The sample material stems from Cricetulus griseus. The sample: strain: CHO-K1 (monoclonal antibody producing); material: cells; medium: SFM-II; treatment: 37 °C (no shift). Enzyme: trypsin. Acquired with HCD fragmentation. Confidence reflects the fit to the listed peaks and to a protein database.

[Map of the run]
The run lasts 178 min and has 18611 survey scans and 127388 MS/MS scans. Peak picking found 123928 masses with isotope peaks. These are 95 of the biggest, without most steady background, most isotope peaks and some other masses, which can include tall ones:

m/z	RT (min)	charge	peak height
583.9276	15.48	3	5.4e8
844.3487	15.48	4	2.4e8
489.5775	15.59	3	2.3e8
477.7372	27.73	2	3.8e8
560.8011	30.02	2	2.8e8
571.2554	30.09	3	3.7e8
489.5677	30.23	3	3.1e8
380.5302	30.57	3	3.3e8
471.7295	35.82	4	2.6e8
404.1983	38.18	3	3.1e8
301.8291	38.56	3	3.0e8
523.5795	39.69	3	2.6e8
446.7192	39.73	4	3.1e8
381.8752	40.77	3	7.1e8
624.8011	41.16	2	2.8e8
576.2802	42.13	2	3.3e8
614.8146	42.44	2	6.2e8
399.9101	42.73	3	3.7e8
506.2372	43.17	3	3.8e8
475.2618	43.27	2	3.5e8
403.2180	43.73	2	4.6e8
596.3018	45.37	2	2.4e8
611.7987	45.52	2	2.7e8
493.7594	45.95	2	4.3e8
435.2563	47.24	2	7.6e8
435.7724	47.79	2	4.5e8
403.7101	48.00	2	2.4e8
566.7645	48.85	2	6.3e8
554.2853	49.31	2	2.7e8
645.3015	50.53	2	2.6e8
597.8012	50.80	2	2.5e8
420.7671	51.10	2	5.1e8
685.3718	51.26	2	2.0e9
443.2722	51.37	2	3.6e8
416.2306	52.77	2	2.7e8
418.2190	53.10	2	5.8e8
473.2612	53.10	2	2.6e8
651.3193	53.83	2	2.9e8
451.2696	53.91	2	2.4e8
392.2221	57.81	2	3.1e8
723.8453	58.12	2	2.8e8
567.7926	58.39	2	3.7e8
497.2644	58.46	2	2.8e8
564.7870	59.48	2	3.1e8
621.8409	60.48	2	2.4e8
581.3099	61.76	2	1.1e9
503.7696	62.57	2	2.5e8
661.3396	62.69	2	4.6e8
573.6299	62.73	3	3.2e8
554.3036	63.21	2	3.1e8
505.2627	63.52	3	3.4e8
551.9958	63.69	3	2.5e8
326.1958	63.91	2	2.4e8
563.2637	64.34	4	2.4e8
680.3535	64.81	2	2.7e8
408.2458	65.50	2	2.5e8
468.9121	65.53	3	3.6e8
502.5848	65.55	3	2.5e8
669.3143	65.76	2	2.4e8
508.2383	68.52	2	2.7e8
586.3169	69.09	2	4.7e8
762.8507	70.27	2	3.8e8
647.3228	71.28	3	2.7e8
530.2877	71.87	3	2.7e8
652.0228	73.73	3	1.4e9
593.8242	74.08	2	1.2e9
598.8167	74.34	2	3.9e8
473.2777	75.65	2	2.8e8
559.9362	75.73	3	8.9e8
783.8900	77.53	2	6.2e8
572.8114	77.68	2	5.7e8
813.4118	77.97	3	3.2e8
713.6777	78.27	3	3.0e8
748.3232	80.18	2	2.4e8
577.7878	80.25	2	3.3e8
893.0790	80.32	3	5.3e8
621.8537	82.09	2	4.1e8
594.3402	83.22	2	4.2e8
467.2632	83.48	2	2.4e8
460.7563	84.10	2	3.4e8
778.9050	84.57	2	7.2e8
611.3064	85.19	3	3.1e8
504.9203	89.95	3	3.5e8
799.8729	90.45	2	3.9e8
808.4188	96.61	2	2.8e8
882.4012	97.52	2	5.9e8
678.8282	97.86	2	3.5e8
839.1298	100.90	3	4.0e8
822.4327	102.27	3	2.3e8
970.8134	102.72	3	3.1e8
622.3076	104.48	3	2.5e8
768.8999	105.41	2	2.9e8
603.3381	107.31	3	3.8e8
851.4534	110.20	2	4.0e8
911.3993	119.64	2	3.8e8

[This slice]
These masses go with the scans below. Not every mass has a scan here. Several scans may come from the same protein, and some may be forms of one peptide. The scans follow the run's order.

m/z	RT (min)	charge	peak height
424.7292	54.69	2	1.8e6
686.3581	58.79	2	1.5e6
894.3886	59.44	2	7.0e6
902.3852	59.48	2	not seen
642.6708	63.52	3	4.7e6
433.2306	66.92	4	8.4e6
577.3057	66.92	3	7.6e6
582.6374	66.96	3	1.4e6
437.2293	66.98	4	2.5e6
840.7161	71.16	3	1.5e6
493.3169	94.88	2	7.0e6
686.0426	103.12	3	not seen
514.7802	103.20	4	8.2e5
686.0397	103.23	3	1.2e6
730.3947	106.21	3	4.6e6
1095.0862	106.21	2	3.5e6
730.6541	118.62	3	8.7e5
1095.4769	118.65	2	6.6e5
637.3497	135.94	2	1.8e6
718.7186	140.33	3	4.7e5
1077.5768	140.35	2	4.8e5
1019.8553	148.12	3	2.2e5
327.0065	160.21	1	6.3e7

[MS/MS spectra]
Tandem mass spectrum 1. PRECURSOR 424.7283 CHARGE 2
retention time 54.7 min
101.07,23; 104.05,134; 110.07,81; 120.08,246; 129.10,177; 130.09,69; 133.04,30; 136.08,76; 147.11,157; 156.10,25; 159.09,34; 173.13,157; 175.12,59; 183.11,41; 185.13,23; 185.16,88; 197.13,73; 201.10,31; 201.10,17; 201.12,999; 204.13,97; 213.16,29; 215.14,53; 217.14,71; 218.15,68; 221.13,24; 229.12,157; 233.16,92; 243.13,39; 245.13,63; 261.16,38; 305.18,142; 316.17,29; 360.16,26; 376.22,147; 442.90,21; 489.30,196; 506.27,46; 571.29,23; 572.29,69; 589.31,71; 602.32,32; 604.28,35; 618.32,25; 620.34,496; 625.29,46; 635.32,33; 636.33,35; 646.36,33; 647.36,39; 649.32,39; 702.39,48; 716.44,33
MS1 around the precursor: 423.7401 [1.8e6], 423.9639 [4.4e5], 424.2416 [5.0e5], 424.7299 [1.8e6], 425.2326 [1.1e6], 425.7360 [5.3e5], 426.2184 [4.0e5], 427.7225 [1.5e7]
Best match: DIMLATGK (99%)
Marked peaks: 104.05: immonium M | 129.10: y1-18 | 130.09: y1-17 | 147.11: y1 | 185.13: internal-LA | 201.12: a2 | 204.13: y2 | 217.14: internal-IM-28 | 229.12: b2 | 245.13: internal-IM | 305.18: y3 | 316.17: internal-MLA | 360.16: b3 | 376.22: y4 | 489.30: y5 | 620.34: y6

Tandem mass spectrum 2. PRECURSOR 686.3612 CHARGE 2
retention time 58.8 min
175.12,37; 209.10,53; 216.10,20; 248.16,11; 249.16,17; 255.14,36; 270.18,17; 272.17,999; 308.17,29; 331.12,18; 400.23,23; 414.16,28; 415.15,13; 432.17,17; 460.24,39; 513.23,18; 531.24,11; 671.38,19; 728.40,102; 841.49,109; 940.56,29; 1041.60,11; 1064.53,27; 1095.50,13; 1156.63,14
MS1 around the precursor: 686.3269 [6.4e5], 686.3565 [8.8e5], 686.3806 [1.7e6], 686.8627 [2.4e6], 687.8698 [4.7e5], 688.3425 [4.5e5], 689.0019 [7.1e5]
Best match: TNDTVIGGTLPQR (98%)
Marked peaks: 175.12: y1 | 216.10: b2 | 270.18: internal-VIG | 331.12: b3 | 400.23: y3 | 414.16: b4-18 | 432.17: b4 | 513.23: b5-18 | 531.24: b5 | 671.38: y6 | 728.40: y7 | 841.49: y8 | 940.56: y9 | 1041.60: y10 | 1156.63: y11

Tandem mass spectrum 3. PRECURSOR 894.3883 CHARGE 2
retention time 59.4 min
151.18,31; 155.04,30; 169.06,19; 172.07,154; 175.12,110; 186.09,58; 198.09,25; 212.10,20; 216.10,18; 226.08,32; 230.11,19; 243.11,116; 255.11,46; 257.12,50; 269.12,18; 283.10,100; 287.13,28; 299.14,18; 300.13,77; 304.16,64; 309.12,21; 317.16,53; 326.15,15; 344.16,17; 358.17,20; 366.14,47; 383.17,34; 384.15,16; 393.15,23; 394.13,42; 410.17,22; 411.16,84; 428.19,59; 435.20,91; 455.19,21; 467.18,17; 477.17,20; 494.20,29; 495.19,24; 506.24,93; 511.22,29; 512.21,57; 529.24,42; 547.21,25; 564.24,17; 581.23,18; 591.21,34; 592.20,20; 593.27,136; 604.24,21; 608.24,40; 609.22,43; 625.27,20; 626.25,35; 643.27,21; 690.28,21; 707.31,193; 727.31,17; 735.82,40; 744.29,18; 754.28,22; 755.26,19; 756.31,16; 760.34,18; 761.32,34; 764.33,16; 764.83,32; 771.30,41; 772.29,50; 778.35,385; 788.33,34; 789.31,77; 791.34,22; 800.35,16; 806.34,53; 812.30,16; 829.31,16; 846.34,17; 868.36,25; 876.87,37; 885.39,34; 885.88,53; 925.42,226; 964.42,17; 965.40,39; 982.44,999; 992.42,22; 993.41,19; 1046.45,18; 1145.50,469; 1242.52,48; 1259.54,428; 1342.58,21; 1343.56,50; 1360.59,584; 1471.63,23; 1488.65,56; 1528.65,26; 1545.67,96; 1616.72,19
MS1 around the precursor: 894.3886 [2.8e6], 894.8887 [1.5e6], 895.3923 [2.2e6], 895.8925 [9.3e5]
Best match: GNAGQTNYGFANSAMER (99%)
Marked peaks: 155.04: b2-17 | 172.07: b2 | 175.12: y1 | 186.09: internal-NA | 198.09: internal-TN-18 | 212.10: internal-QT-18 | 216.10: internal-TN | 226.08: b3-17 | 230.11: internal-QT | 243.11: b3 | 257.12: internal-AGQ | 283.10: b4-17 | 287.13: y2-17 | 300.13: b4 | 304.16: y2 | 326.15: internal-QTN-18 | 344.16: internal-QTN | 358.17: internal-AGQT | 410.17: b5-18 | 411.16: b5-17 | 428.19: b5 | 435.20: y3 | 506.24: y4 | 511.22: b6-18 | 512.21: b6-17 | 529.24: b6 | 593.27: y5 | 625.27: b7-18 | 626.25: b7-17 | 690.28: y6-17 | 707.31: y6 | 735.82: y13-18^2 | 760.34: y7-18 | 761.32: y7-17 | 764.83: y14-17^2 | 778.35: y7 | 788.33: b8-18 | 789.31: b8-17 | 800.35: y15-17^2 | 806.34: b8 | 846.34: b9-17 | 885.39: precursor-18^2 | 885.88: precursor-17^2 | 925.42: y8 | 964.42: y9-18 | 965.40: y9-17 | 982.44: y9 | 992.42: b10-18 | 993.41: b10-17 | 1145.50: y10 | 1242.52: y11-17 | 1259.54: y11 | 1342.58: y12-18 | 1343.56: y12-17 | 1360.59: y12 | 1471.63: y13-17 | 1488.65: y13 | 1528.65: y14-17 | 1545.67: y14 | 1616.72: y15

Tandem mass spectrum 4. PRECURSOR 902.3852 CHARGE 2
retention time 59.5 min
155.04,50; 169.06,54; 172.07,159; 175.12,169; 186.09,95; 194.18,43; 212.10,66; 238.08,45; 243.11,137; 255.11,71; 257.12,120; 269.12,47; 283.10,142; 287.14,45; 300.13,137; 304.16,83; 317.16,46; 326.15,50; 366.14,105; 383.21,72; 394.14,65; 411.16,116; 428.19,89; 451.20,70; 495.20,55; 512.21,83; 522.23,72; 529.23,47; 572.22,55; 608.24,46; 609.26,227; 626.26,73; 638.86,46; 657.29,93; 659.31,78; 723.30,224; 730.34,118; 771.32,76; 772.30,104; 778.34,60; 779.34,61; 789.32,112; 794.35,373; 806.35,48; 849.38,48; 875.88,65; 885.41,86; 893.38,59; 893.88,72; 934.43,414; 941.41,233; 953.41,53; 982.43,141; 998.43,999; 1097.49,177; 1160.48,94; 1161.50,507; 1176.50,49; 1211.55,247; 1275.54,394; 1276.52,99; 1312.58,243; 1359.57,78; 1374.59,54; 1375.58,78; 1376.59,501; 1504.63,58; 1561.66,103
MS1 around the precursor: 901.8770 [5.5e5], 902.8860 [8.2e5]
Against scan 3, this peptide measures about 15.99 Da heavier. Shared peaks include scan 3's b2, b3, b4, b5, b6, b8, y1 and y2. Moved by the same mass: that scan's y3 to 451.20, y4 to 522.23, y5 to 609.26, y6 to 723.30, y7 to 794.35.
Best match: GNAGQTNYGFANSAM[Oxidation]ER (99%)
Marked peaks: 155.04: b2-17 | 172.07: b2 | 175.12: y1 | 186.09: internal-NA | 243.11: b3 | 257.12: internal-AGQ | 283.10: b4-17 | 287.14: y2-17 | 300.13: b4 | 304.16: y2 | 411.16: b5-17 | 428.19: b5 | 451.20: y3 | 512.21: b6-17 | 522.23: y4 | 529.23: b6 | 609.26: y5 | 626.26: b7-17 | 659.31: y6-64 | 723.30: y6 | 730.34: y7-64 | 778.34: a8 | 789.32: b8-17 | 794.35: y7 | 806.35: b8 | 893.38: precursor-18^2 | 893.88: precursor-17^2 | 934.43: y9-64 | 941.41: y8 | 998.43: y9 | 1097.49: y10-64 | 1161.50: y10 | 1211.55: y11-64 | 1275.54: y11 | 1359.57: y12-17 | 1376.59: y12 | 1504.63: y13 | 1561.66: y14

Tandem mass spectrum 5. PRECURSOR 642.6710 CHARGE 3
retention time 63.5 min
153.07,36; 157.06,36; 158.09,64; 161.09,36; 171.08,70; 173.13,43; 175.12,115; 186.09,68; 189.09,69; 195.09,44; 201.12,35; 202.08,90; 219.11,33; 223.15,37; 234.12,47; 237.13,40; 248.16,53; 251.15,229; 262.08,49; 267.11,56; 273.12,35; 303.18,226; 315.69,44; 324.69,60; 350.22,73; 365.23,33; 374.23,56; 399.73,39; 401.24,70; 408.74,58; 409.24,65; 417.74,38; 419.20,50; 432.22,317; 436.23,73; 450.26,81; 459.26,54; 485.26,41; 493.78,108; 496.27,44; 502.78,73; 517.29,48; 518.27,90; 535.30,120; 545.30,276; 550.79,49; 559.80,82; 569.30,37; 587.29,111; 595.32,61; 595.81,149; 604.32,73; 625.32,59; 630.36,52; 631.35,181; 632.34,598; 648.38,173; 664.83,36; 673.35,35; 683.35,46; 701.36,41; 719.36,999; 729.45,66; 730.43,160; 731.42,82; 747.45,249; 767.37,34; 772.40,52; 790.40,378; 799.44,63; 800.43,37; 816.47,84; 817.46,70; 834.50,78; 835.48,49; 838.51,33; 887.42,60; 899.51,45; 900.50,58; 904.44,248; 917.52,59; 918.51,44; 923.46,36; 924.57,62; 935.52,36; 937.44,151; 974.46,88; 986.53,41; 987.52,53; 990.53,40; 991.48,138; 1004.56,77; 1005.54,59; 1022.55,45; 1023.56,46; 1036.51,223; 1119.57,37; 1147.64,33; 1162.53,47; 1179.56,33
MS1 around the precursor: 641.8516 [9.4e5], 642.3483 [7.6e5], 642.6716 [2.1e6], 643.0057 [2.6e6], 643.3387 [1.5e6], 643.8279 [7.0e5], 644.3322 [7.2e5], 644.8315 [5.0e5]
Best match: QGIHVLVSTSNASSLEGAR (99%)
Marked peaks: 158.09: a2 | 161.09: internal-ST-28 | 171.08: internal-ST-18 | 173.13: internal-SL-28 | 175.12: y1 | 186.09: b2 | 189.09: internal-ST | 201.12: internal-SL | 202.08: internal-SN | 223.15: internal-IH-28 | 237.13: internal-HV | 251.15: internal-IH | 273.12: internal-SNA | 303.18: y3 | 315.69: b6-18^2 | 324.69: b6^2 | 350.22: internal-IHV | 365.23: b7-18^2 | 374.23: b7^2 | 401.24: internal-LVST | 408.74: b8-18^2 | 409.24: b8-17^2 | 417.74: b8^2 | 419.20: b4-17 | 432.22: y4 | 436.23: b4 | 459.26: b9-18^2 | 502.78: b10-18^2 | 517.29: b5-18 | 518.27: b5-17 | 535.30: b5 | 545.30: y5 | 559.80: b11-18^2 | 595.32: b12-18^2 | 595.81: b12-17^2 | 604.32: b12^2 | 631.35: b6-17 | 632.34: y6 | 648.38: b6 | 701.36: y7-18 | 719.36: y7 | 730.43: b7-17 | 747.45: b7 | 772.40: y8-18 | 790.40: y8 | 816.47: b8-18 | 817.46: b8-17 | 887.42: y9-17 | 904.44: y9 | 917.52: b9-18 | 918.51: b9-17 | 935.52: b9 | 974.46: y10-17 | 991.48: y10 | 1022.55: b10 | 1119.57: b11-17 | 1162.53: y12-17 | 1179.56: y12

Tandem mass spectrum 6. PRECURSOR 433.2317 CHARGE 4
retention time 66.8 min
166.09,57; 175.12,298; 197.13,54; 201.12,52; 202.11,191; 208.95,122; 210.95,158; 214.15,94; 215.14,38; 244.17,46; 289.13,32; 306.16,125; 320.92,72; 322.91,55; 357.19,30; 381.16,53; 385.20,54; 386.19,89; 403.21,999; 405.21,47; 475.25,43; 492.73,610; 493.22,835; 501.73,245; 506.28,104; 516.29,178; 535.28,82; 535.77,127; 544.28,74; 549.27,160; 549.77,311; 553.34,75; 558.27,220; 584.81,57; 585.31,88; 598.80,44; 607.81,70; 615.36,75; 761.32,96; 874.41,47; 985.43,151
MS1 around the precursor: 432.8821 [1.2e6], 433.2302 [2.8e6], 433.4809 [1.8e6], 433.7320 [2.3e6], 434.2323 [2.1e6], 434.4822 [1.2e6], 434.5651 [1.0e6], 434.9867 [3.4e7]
Best match: QILEHEHDLVLPMR (90%)
Marked peaks: 175.12: y1 | 202.11: y3^2 | 214.15: a2 | 289.13: y2-17 | 306.16: y2 | 385.20: y3-18 | 386.19: y3-17 | 403.21: y3 | 492.73: b8-18^2 | 493.22: b8-17^2 | 501.73: b8^2 | 516.29: y4 | 549.27: b9-18^2 | 549.77: b9-17^2 | 558.27: b9^2 | 598.80: b10-18^2 | 607.81: b10^2 | 615.36: y5 | 985.43: b8-17

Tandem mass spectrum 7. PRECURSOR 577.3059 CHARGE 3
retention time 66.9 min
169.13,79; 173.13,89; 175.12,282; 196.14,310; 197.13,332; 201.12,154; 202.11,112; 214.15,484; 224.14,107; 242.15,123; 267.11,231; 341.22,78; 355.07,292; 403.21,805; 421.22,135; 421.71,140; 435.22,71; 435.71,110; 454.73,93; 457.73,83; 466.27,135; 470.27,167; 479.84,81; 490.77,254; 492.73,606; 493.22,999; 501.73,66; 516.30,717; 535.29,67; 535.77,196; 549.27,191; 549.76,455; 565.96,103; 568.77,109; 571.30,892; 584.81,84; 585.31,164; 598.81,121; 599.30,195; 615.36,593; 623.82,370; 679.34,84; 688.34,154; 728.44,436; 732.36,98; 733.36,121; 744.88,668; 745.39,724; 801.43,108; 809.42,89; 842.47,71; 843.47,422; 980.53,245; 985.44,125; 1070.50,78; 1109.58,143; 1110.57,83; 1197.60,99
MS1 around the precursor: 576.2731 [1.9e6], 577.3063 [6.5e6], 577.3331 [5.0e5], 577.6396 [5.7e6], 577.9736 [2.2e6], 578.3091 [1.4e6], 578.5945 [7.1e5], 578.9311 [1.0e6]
Same neutral mass as scan 6, in a different charge state and at about the same time. The peaks in common include that scan's b8^2, y1, y3, y3^2, y4 and y5.
Best match: QILEHEHDLVLPMR (99%)
Marked peaks: 175.12: y1 | 202.11: y3^2 | 214.15: a2 | 224.14: b2-18 | 242.15: b2 | 267.11: internal-EH | 403.21: y3 | 435.22: b7-18^2 | 435.71: b7-17^2 | 466.27: b4-18 | 490.77: y8^2 | 492.73: b8-18^2 | 493.22: b8-17^2 | 501.73: b8^2 | 516.30: y4 | 549.27: b9-18^2 | 549.76: b9-17^2 | 571.30: precursor-18^3 | 598.81: b10-18^2 | 599.30: b10-17^2 | 615.36: y5 | 623.82: y10^2 | 679.34: y11-18^2 | 688.34: y11^2 | 728.44: y6 | 732.36: b6-18 | 733.36: b6-17 | 744.88: y12^2 | 745.39: y12^2 iso1 | 801.43: y13^2 | 843.47: y7 | 980.53: y8 | 985.44: b8-17 | 1109.58: y9 | 1197.60: b10-17

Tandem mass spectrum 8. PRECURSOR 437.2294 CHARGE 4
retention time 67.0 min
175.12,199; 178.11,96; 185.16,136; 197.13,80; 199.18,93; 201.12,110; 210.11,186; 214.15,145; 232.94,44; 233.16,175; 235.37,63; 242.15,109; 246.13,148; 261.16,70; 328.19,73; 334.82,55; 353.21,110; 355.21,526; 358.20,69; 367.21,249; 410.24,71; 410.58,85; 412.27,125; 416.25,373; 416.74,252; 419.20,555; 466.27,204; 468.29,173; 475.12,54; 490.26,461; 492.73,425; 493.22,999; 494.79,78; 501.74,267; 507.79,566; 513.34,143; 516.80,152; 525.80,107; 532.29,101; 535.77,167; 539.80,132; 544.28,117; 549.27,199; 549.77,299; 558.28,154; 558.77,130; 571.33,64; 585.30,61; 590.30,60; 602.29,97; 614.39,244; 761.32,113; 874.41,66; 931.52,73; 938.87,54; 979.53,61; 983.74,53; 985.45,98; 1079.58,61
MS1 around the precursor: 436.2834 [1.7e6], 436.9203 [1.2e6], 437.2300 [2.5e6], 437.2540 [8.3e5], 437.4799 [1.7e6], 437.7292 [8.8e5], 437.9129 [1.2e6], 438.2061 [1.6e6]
Relative to scan 6, this peptide measures about 15.99 Da heavier. Recurring here: scan 6's b8^2, b9^2 and y1. Moved by the same mass, divided by the ion's charge: scan 6's y3 to 419.20, y3^2 to 210.11, y4 to 532.29.
Best match: QILEHEHDLVLPM[Oxidation]R (90%)
Marked peaks: 175.12: y1 | 178.11: y3-64^2 | 210.11: y3^2 | 214.15: a2 | 242.15: b2 | 328.19: internal-DLV | 334.82: b8^3 | 355.21: y3-64 | 419.20: y3 | 466.27: b4-18 | 468.29: y4-64 | 490.26: y8-17^2 | 492.73: b8-18^2 | 493.22: b8-17^2 | 501.74: b8^2 | 532.29: y4 | 549.27: b9-18^2 | 549.77: b9-17^2 | 558.28: b9^2 | 985.45: b8-17

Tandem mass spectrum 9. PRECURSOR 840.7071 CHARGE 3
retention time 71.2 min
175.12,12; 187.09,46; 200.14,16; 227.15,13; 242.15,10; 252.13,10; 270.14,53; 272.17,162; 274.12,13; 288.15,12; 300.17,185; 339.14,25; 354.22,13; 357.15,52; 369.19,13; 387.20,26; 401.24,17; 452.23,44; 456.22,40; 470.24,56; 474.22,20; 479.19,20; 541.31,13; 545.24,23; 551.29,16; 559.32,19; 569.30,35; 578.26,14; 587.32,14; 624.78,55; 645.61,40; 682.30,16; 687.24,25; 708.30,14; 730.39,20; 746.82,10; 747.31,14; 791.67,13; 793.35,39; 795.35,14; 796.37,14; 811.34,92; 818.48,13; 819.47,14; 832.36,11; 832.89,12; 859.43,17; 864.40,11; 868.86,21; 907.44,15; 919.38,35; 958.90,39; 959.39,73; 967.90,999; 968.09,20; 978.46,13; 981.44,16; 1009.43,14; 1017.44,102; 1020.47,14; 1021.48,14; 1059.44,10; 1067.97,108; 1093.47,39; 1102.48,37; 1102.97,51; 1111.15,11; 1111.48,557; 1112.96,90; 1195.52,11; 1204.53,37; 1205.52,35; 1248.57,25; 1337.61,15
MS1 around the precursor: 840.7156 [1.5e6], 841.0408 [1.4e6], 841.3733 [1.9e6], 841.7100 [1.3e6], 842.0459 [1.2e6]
Best match: unknown

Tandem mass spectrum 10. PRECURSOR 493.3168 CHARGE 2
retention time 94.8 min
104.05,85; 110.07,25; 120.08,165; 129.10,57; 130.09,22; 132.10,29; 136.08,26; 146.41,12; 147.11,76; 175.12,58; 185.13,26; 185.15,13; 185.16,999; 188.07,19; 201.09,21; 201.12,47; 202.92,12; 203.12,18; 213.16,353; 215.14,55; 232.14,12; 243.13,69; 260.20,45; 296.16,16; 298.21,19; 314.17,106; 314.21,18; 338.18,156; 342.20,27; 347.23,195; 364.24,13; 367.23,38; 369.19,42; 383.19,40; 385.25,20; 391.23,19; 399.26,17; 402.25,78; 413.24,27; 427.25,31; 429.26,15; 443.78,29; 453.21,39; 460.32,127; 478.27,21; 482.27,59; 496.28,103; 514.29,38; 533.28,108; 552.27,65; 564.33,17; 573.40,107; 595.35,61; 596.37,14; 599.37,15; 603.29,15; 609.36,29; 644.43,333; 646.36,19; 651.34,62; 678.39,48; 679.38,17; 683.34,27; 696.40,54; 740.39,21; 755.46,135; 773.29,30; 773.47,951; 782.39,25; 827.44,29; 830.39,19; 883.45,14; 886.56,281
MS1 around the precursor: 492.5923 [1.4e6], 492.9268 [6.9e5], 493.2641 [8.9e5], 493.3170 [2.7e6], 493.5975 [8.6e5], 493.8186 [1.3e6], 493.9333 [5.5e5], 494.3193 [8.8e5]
Best match: VLEALLSLK (99%)
Marked peaks: 129.10: y1-18 | 130.09: y1-17 | 147.11: y1 | 185.16: a2 | 201.09: internal-EA | 201.12: internal-LS | 213.16: b2 | 215.14: internal-LE-28 | 243.13: internal-LE | 260.20: y2 | 296.16: internal-LEA-18 | 298.21: internal-ALL | 314.17: internal-LEA | 314.21: a3 | 342.20: b3 | 347.23: y3 | 385.25: a4 | 413.24: b4 | 427.25: internal-LEAL | 443.78: y8^2 | 460.32: y4 | 573.40: y5 | 644.43: y6 | 755.46: y7-18 | 773.47: y7 | 886.56: y8
Apparently also in the isolation window: RPDLLTMVVDYR [z=3] - 175.12: y1 | 338.18: y2 | 369.19: b3 | 453.21: y3 | 482.27: b4 | 552.27: y4 | 595.35: b5 | 651.34: y5 | 696.40: b6 | 782.39: y6 | 827.44: b7

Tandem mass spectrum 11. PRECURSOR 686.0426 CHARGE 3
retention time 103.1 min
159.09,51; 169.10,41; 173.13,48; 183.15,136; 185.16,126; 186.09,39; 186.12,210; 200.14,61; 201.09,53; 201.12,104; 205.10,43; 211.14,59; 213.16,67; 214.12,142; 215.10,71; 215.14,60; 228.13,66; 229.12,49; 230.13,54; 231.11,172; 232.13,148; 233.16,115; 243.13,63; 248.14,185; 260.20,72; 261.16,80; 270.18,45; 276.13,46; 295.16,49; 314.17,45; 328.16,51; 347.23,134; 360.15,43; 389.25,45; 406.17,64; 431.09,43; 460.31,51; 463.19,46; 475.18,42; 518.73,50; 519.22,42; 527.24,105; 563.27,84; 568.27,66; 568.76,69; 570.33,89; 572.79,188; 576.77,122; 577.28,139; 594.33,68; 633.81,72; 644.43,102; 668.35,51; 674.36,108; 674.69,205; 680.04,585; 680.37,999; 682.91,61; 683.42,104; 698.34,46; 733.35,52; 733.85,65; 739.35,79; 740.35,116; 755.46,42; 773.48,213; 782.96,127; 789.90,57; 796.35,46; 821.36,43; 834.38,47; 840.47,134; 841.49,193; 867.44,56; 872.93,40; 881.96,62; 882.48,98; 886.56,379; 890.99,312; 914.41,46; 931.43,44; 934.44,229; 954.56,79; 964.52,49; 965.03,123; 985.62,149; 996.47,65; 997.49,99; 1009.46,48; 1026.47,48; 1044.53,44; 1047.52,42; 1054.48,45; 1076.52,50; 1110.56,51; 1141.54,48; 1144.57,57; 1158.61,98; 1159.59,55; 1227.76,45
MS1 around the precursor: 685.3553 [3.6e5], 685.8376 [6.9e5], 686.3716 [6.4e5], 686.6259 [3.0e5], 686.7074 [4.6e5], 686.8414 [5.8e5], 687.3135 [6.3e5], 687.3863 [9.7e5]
Compared with scan 10, the neutral mass is about 1070.49 Da heavier. Recurring here: that scan's y2, y3, y4, y6, y7 and y8.
Best match: QFTDAEHNKVLEALLSLK (90%)
Marked peaks: 173.13: internal-LS-28 | 185.16: internal-VL-28 | 201.09: internal-AE | 201.12: internal-LS | 213.16: internal-VL | 215.14: internal-LE-28 | 243.13: internal-LE | 248.14: a2 | 260.20: y2 | 276.13: b2 | 314.17: internal-LEA | 347.23: y3 | 360.15: b3-17 | 406.17: b7-18^2 | 460.31: y4 | 463.19: b8-18^2 | 475.18: b4-17 | 527.24: b9-18^2 | 576.77: b10-18^2 | 577.28: b10-18^2 iso1 | 594.33: y16^3 | 633.81: b11-17^2 | 644.43: y6 | 680.04: precursor-18^3 | 680.37: precursor-17^3 | 682.91: y12^2 | 698.34: b12-17^2 | 733.35: b13-18^2 | 733.85: b13-17^2 | 755.46: y7-18 | 773.48: y7 | 782.96: y14^2 | 789.90: b14-18^2 | 840.47: y15^2 | 882.48: y16-17^2 | 886.56: y8 | 890.99: y16^2 | 964.52: y17^2 | 985.62: y9 | 1227.76: y11

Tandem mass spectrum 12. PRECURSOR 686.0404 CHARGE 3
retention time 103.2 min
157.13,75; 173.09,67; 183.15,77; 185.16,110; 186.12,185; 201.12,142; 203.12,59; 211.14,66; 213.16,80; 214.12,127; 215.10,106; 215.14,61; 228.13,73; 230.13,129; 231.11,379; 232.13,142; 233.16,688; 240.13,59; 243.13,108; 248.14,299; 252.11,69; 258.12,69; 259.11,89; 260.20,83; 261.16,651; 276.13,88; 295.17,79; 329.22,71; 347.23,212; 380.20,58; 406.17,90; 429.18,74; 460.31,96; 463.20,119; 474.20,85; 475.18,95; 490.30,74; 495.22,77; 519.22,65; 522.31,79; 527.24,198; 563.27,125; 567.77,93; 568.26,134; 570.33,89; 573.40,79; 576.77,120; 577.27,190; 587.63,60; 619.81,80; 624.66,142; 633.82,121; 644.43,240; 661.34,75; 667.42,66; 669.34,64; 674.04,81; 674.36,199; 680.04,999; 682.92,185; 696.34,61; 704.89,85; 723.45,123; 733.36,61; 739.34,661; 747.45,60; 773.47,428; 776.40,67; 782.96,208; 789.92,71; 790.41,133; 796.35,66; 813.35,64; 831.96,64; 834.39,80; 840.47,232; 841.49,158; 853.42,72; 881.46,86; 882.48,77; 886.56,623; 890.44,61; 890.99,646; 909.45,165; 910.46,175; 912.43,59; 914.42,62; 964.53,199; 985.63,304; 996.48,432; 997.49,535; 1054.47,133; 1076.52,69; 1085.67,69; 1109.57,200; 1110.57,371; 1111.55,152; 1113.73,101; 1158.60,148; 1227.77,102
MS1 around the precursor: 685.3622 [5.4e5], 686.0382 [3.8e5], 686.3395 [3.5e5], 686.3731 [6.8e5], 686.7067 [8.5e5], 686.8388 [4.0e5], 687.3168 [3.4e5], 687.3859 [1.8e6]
The same precursor as scan 11 and at about the same time. Shared peaks include that scan's y8, y9, y11, y12^2, y14^2, y15^2, y16^2 and y17^2.
Best match: QFTDAEHNKVLEALLSLK (99%)
Marked peaks: 185.16: internal-VL-28 | 201.12: internal-LS | 213.16: internal-VL | 215.14: internal-LE-28 | 243.13: internal-LE | 248.14: a2 | 252.11: internal-HN | 258.12: b2-18 | 259.11: b2-17 | 260.20: y2 | 276.13: b2 | 329.22: y3-18 | 347.23: y3 | 406.17: b7-18^2 | 460.31: y4 | 463.20: b8-18^2 | 474.20: b4-18 | 475.18: b4-17 | 527.24: b9-18^2 | 573.40: y5 | 576.77: b10-18^2 | 577.27: b10-17^2 | 633.82: b11-17^2 | 644.43: y6 | 680.04: precursor-18^3 | 682.92: y12^2 | 733.36: b13-18^2 | 747.45: y13^2 | 773.47: y7 | 782.96: y14^2 | 831.96: y15-17^2 | 840.47: y15^2 | 882.48: y16-17^2 | 886.56: y8 | 890.44: b16-17^2 | 890.99: y16^2 | 964.53: y17^2 | 985.63: y9 | 1054.47: b9-17 | 1113.73: y10 | 1227.77: y11

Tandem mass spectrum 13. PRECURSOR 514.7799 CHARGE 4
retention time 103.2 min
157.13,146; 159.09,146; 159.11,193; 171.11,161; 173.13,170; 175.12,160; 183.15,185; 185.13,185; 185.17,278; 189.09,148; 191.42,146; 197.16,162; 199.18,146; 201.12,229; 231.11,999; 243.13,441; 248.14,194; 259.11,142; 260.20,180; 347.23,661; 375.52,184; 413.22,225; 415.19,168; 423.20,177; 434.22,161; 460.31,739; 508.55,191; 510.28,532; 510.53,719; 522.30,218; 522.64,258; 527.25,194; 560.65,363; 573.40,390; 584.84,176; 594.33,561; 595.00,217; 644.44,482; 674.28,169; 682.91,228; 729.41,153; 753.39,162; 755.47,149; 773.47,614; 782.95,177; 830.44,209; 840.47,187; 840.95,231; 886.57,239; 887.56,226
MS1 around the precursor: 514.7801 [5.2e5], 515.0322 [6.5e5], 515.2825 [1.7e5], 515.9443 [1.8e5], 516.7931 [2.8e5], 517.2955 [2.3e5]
The same neutral mass as scan 12, at another charge and at about the same time. Recurring here: that scan's y4, y5, y6, y7, y8, y12^2, y14^2 and y15^2.
Best match: QFTDAEHNKVLEALLSLK (99%)
Marked peaks: 157.13: internal-AL-28 | 173.13: internal-LS-28 | 185.13: internal-AL | 201.12: internal-LS | 243.13: internal-LE | 248.14: a2 | 259.11: b2-17 | 260.20: y2 | 347.23: y3 | 460.31: y4 | 510.28: precursor-18^4 | 510.53: precursor-17^4 | 522.30: y14^3 | 522.64: y14^3 iso1 | 560.65: y15^3 | 573.40: y5 | 594.33: y16^3 | 644.44: y6 | 674.28: b6-18 | 682.91: y12^2 | 755.47: y7-18 | 773.47: y7 | 782.95: y14^2 | 840.47: y15^2 | 886.57: y8

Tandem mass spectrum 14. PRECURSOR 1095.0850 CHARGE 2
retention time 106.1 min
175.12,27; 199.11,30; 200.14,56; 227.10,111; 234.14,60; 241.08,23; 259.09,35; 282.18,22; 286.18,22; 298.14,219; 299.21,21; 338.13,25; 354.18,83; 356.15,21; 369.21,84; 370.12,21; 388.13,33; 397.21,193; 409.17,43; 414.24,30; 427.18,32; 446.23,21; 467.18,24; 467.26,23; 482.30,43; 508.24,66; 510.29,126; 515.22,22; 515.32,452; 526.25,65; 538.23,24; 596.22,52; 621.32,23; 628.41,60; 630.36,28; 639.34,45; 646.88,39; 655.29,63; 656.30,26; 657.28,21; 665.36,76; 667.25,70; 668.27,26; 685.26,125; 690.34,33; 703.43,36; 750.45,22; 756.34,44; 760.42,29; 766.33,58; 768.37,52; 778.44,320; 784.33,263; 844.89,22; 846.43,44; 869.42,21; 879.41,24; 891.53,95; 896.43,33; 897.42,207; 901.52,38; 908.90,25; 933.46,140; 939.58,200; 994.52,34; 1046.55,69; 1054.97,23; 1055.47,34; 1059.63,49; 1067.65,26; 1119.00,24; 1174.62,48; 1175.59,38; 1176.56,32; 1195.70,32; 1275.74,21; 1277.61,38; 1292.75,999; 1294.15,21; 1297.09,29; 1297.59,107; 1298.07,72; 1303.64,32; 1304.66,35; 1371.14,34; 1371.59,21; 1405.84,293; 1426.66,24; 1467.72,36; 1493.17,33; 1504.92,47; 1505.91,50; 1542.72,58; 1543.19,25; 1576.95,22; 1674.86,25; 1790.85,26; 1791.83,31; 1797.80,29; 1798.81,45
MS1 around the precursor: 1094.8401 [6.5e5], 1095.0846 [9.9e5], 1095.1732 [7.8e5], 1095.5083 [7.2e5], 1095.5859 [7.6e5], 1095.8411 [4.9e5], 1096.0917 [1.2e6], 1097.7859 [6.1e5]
Best match: EEEPEAVLPGAQPTLIPAISK (99%)
Marked peaks: 199.11: internal-PT | 227.10: internal-EP | 234.14: y2 | 241.08: b2-18 | 259.09: b2 | 282.18: internal-IPA | 298.14: internal-PEA | 338.13: internal-EEP-18 | 354.18: internal-PGAQ | 356.15: internal-EEP | 369.21: internal-PAIS | 370.12: b3-18 | 388.13: b3 | 397.21: internal-PEAV | 427.18: internal-EPEA | 467.18: b4-18 | 510.29: internal-PEAVL | 515.32: y5 | 596.22: b5-18 | 628.41: y6 | 646.88: y13^2 | 657.28: a6 | 667.25: b6-18 | 685.26: b6 | 703.43: y14^2 | 756.34: a7 | 766.33: b7-18 | 784.33: b7 | 869.42: a8 | 879.41: b8-18 | 897.42: b8 | 901.52: y18^2 | 939.58: y9 | 1067.65: y10 | 1195.70: y12 | 1275.74: y13-17 | 1292.75: y13 | 1405.84: y14 | 1504.92: y15 | 1505.91: y15 iso1 | 1674.86: b16
Apparently also in the isolation window: AKVDEFPLC[Carbamidomethyl]GHMVSDEYEQLSSEALEAAR [z=3] - 175.12: y1 | 200.14: b2 | 299.21: b3 | 414.24: b4 | 446.23: y4 | 630.36: y6 | 846.43: y8 | 933.46: y9 | 1046.55: y10 | 1303.64: y12

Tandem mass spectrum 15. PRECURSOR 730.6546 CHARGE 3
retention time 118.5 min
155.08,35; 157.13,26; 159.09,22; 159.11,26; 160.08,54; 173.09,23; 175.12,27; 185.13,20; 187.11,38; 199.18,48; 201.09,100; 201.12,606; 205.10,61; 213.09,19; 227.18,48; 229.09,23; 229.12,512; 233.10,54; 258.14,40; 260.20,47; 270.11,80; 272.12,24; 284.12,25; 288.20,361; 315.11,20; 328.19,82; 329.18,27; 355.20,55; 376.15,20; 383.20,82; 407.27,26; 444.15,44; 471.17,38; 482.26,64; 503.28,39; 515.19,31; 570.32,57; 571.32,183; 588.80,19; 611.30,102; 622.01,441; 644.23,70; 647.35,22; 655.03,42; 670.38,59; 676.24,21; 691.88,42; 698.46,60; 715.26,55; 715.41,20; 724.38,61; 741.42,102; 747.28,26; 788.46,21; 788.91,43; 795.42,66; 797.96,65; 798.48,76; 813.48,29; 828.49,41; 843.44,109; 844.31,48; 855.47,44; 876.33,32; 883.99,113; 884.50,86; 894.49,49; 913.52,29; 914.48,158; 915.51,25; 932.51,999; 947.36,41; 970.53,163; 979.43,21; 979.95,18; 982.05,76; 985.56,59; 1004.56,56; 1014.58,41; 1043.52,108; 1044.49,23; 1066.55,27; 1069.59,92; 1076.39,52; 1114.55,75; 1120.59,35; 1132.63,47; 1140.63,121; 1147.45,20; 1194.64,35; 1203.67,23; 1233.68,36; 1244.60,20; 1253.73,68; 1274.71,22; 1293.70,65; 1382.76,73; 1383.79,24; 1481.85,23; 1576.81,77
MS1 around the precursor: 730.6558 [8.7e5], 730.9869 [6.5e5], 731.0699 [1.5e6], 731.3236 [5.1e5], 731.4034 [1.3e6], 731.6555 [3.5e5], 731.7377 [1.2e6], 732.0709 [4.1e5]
Best match: MTPGC[Carbamidomethyl]EAEAEAEAIC[Carbamidomethyl]YFIK (90%)
Marked peaks: 205.10: a2 | 233.10: b2 | 260.20: y2 | 407.27: y3 | 570.32: y4 | 676.24: b6 | 747.28: b7 | 843.44: y6 | 876.33: b8 | 914.48: y7 | 947.36: b9 | 979.43: y17^2 | 1043.52: y8 | 1076.39: b10 | 1114.55: y9 | 1147.45: b11

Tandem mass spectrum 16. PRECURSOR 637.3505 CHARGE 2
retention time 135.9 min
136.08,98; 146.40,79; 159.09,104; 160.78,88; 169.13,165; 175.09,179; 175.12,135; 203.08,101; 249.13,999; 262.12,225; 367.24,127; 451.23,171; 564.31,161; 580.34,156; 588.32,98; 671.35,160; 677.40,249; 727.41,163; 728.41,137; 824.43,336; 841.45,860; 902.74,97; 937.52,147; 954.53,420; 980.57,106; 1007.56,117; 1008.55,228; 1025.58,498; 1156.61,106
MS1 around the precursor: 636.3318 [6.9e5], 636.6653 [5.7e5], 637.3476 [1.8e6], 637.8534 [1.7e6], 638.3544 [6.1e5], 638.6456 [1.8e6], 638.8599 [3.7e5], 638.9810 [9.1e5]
Best match: LGPVGGVFNLAMV (99%)
Marked peaks: 175.09: internal-AM-28 | 203.08: internal-AM | 249.13: y2 | 262.12: internal-FN | 367.24: b4 | 580.34: b7 | 727.41: b8 | 824.43: b9-17 | 841.45: b9 | 937.52: b10-17 | 954.53: b10 | 1007.56: b11-18 | 1008.55: b11-17 | 1025.58: b11 | 1156.61: b12

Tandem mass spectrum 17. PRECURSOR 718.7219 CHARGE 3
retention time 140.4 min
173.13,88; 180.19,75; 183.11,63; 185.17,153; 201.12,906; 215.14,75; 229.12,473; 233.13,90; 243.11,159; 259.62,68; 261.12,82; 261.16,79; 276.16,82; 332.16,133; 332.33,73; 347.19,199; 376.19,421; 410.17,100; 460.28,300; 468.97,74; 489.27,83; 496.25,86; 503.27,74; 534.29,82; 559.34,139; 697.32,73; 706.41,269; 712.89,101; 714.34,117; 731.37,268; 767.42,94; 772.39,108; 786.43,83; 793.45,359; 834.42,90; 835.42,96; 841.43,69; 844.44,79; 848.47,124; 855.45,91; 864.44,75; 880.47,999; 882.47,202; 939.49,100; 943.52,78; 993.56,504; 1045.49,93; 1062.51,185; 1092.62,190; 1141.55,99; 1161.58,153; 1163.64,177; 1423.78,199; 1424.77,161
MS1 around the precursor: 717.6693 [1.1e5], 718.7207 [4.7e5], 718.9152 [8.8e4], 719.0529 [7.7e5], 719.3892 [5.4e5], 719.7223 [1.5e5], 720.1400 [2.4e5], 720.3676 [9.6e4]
Best match: DLFLNQPYAVLSSFVLAEK (99%)
Marked peaks: 201.12: a2 | 229.12: b2 | 233.13: internal-PY-28 | 243.11: internal-NQ | 261.12: internal-PY | 261.16: internal-LF | 276.16: y2 | 332.16: internal-PYA | 347.19: y3 | 376.19: b3 | 460.28: y4 | 489.27: b4 | 559.34: y5 | 706.41: y6 | 714.34: b6-17 | 731.37: b6 | 767.42: y14-18^2 | 793.45: y7 | 880.47: y8 | 993.56: y9 | 1045.49: b9-17 | 1062.51: b9 | 1092.62: y10 | 1161.58: b10 | 1163.64: y11 | 1423.78: y13

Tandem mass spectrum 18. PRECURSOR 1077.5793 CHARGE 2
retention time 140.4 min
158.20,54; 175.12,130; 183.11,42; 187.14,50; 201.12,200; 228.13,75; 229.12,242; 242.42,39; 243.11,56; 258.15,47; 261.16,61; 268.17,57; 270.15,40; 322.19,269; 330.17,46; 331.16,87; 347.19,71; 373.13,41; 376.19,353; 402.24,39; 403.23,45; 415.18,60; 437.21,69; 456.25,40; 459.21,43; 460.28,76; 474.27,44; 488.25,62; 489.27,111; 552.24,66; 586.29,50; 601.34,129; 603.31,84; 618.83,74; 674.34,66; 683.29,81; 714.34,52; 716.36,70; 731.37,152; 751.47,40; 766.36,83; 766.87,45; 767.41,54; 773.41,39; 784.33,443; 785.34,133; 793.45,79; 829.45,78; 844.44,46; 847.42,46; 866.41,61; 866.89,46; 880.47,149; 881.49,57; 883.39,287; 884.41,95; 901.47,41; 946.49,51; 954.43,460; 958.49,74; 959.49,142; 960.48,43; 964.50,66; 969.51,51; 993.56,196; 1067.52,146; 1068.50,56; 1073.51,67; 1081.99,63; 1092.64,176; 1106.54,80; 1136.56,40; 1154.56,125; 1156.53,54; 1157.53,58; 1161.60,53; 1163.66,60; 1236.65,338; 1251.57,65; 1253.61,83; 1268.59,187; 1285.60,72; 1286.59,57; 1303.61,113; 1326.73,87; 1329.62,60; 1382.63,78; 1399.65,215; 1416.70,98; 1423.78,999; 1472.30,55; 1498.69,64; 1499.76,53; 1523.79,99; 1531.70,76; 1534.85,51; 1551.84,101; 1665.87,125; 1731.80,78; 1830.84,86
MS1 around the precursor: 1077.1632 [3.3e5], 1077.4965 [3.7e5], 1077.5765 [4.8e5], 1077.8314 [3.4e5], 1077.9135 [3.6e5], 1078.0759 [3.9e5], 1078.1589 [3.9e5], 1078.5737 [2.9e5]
The same neutral mass as scan 17, in a different charge state and at about the same time. Shared peaks include scan 17's y3, y4, y7, y8, y9, y10, y11 and y13.
Best match: DLFLNQPYAVLSSFVLAEK (99%)
Marked peaks: 201.12: a2 | 229.12: b2 | 258.15: y2-18 | 330.17: y3-17 | 347.19: y3 | 376.19: b3 | 460.28: y4 | 489.27: b4 | 586.29: b5-17 | 603.31: b5 | 714.34: b6-17 | 731.37: b6 | 767.41: y14-18^2 | 793.45: y7 | 880.47: y8 | 993.56: y9 | 1092.64: y10 | 1163.66: y11 | 1326.73: y12 | 1423.78: y13 | 1551.84: y14 | 1665.87: y15

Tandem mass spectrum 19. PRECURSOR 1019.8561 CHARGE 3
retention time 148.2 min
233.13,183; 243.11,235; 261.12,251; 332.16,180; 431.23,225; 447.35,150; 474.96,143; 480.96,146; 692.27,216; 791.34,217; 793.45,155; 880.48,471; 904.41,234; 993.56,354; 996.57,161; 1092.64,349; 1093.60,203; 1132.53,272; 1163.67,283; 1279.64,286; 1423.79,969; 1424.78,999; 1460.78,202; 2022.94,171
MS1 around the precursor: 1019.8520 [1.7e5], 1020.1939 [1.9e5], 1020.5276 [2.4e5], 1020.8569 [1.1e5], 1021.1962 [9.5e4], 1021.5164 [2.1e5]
Relative to scan 18, this peptide measures about 903.40 Da heavier. The peaks in common include that scan's y7, y8, y9, y10, y11 and y13. Moved by the same mass: scan 18's b2 to 1132.53 (b10 here).
Best match: IASC[Carbamidomethyl]MEVLDLFLNQPYAVLSSFVLAEK (90%)
Marked peaks: 233.13: internal-PY-28 | 261.12: internal-PY | 332.16: internal-PYA | 431.23: internal-PYAV | 692.27: b6 | 791.34: b7 | 793.45: y7 | 880.48: y8 | 904.41: b8 | 993.56: y9 | 1092.64: y10 | 1132.53: b10 | 1163.67: y11 | 1423.79: y13

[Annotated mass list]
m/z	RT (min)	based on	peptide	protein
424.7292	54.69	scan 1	DIMLATGK	Fasn
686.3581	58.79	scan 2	TNDTVIGGTLPQR	Fasn
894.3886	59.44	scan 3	GNAGQTNYGFANSAMER	Fasn
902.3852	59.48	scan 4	GNAGQTNYGFANSAM[Oxidation]ER	Fasn
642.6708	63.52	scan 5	QGIHVLVSTSNASSLEGAR	Fasn
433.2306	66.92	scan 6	QILEHEHDLVLPMR	Fasn
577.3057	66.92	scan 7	QILEHEHDLVLPMR	Fasn
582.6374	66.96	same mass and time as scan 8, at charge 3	QILEHEHDLVLPM[Oxidation]R	Fasn
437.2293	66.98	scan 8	QILEHEHDLVLPM[Oxidation]R	Fasn
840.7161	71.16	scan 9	not assigned	-
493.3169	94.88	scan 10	VLEALLSLK	Fasn
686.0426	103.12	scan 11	QFTDAEHNKVLEALLSLK	Fasn
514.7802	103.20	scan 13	QFTDAEHNKVLEALLSLK	Fasn
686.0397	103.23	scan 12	QFTDAEHNKVLEALLSLK	Fasn
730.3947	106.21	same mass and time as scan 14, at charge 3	EEEPEAVLPGAQPTLIPAISK	Fasn
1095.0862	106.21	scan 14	EEEPEAVLPGAQPTLIPAISK	Fasn
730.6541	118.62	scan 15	MTPGC[Carbamidomethyl]EAEAEAEAIC[Carbamidomethyl]YFIK	Fasn
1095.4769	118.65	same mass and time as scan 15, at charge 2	MTPGC[Carbamidomethyl]EAEAEAEAIC[Carbamidomethyl]YFIK	Fasn
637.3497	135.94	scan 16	LGPVGGVFNLAMV	Fasn
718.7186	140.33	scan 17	DLFLNQPYAVLSSFVLAEK	Fasn
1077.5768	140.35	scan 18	DLFLNQPYAVLSSFVLAEK	Fasn
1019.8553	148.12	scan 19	IASC[Carbamidomethyl]MEVLDLFLNQPYAVLSSFVLAEK	Fasn
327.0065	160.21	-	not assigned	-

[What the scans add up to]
- Scans 1, 2, 3, 4, 5, 6, 7, 8, 10, 11, 12, 13, 14, 15, 16, 17, 18 and 19: 12 peptides of Fatty acid synthase (Fasn, G3GXD7). These scans cover residues 1567-1574, 1850-1870, 1927-1945, 1954-1966, 2019-2035, 2067-2106, 2157-2170 and 2347-2383 of its 2503 residues.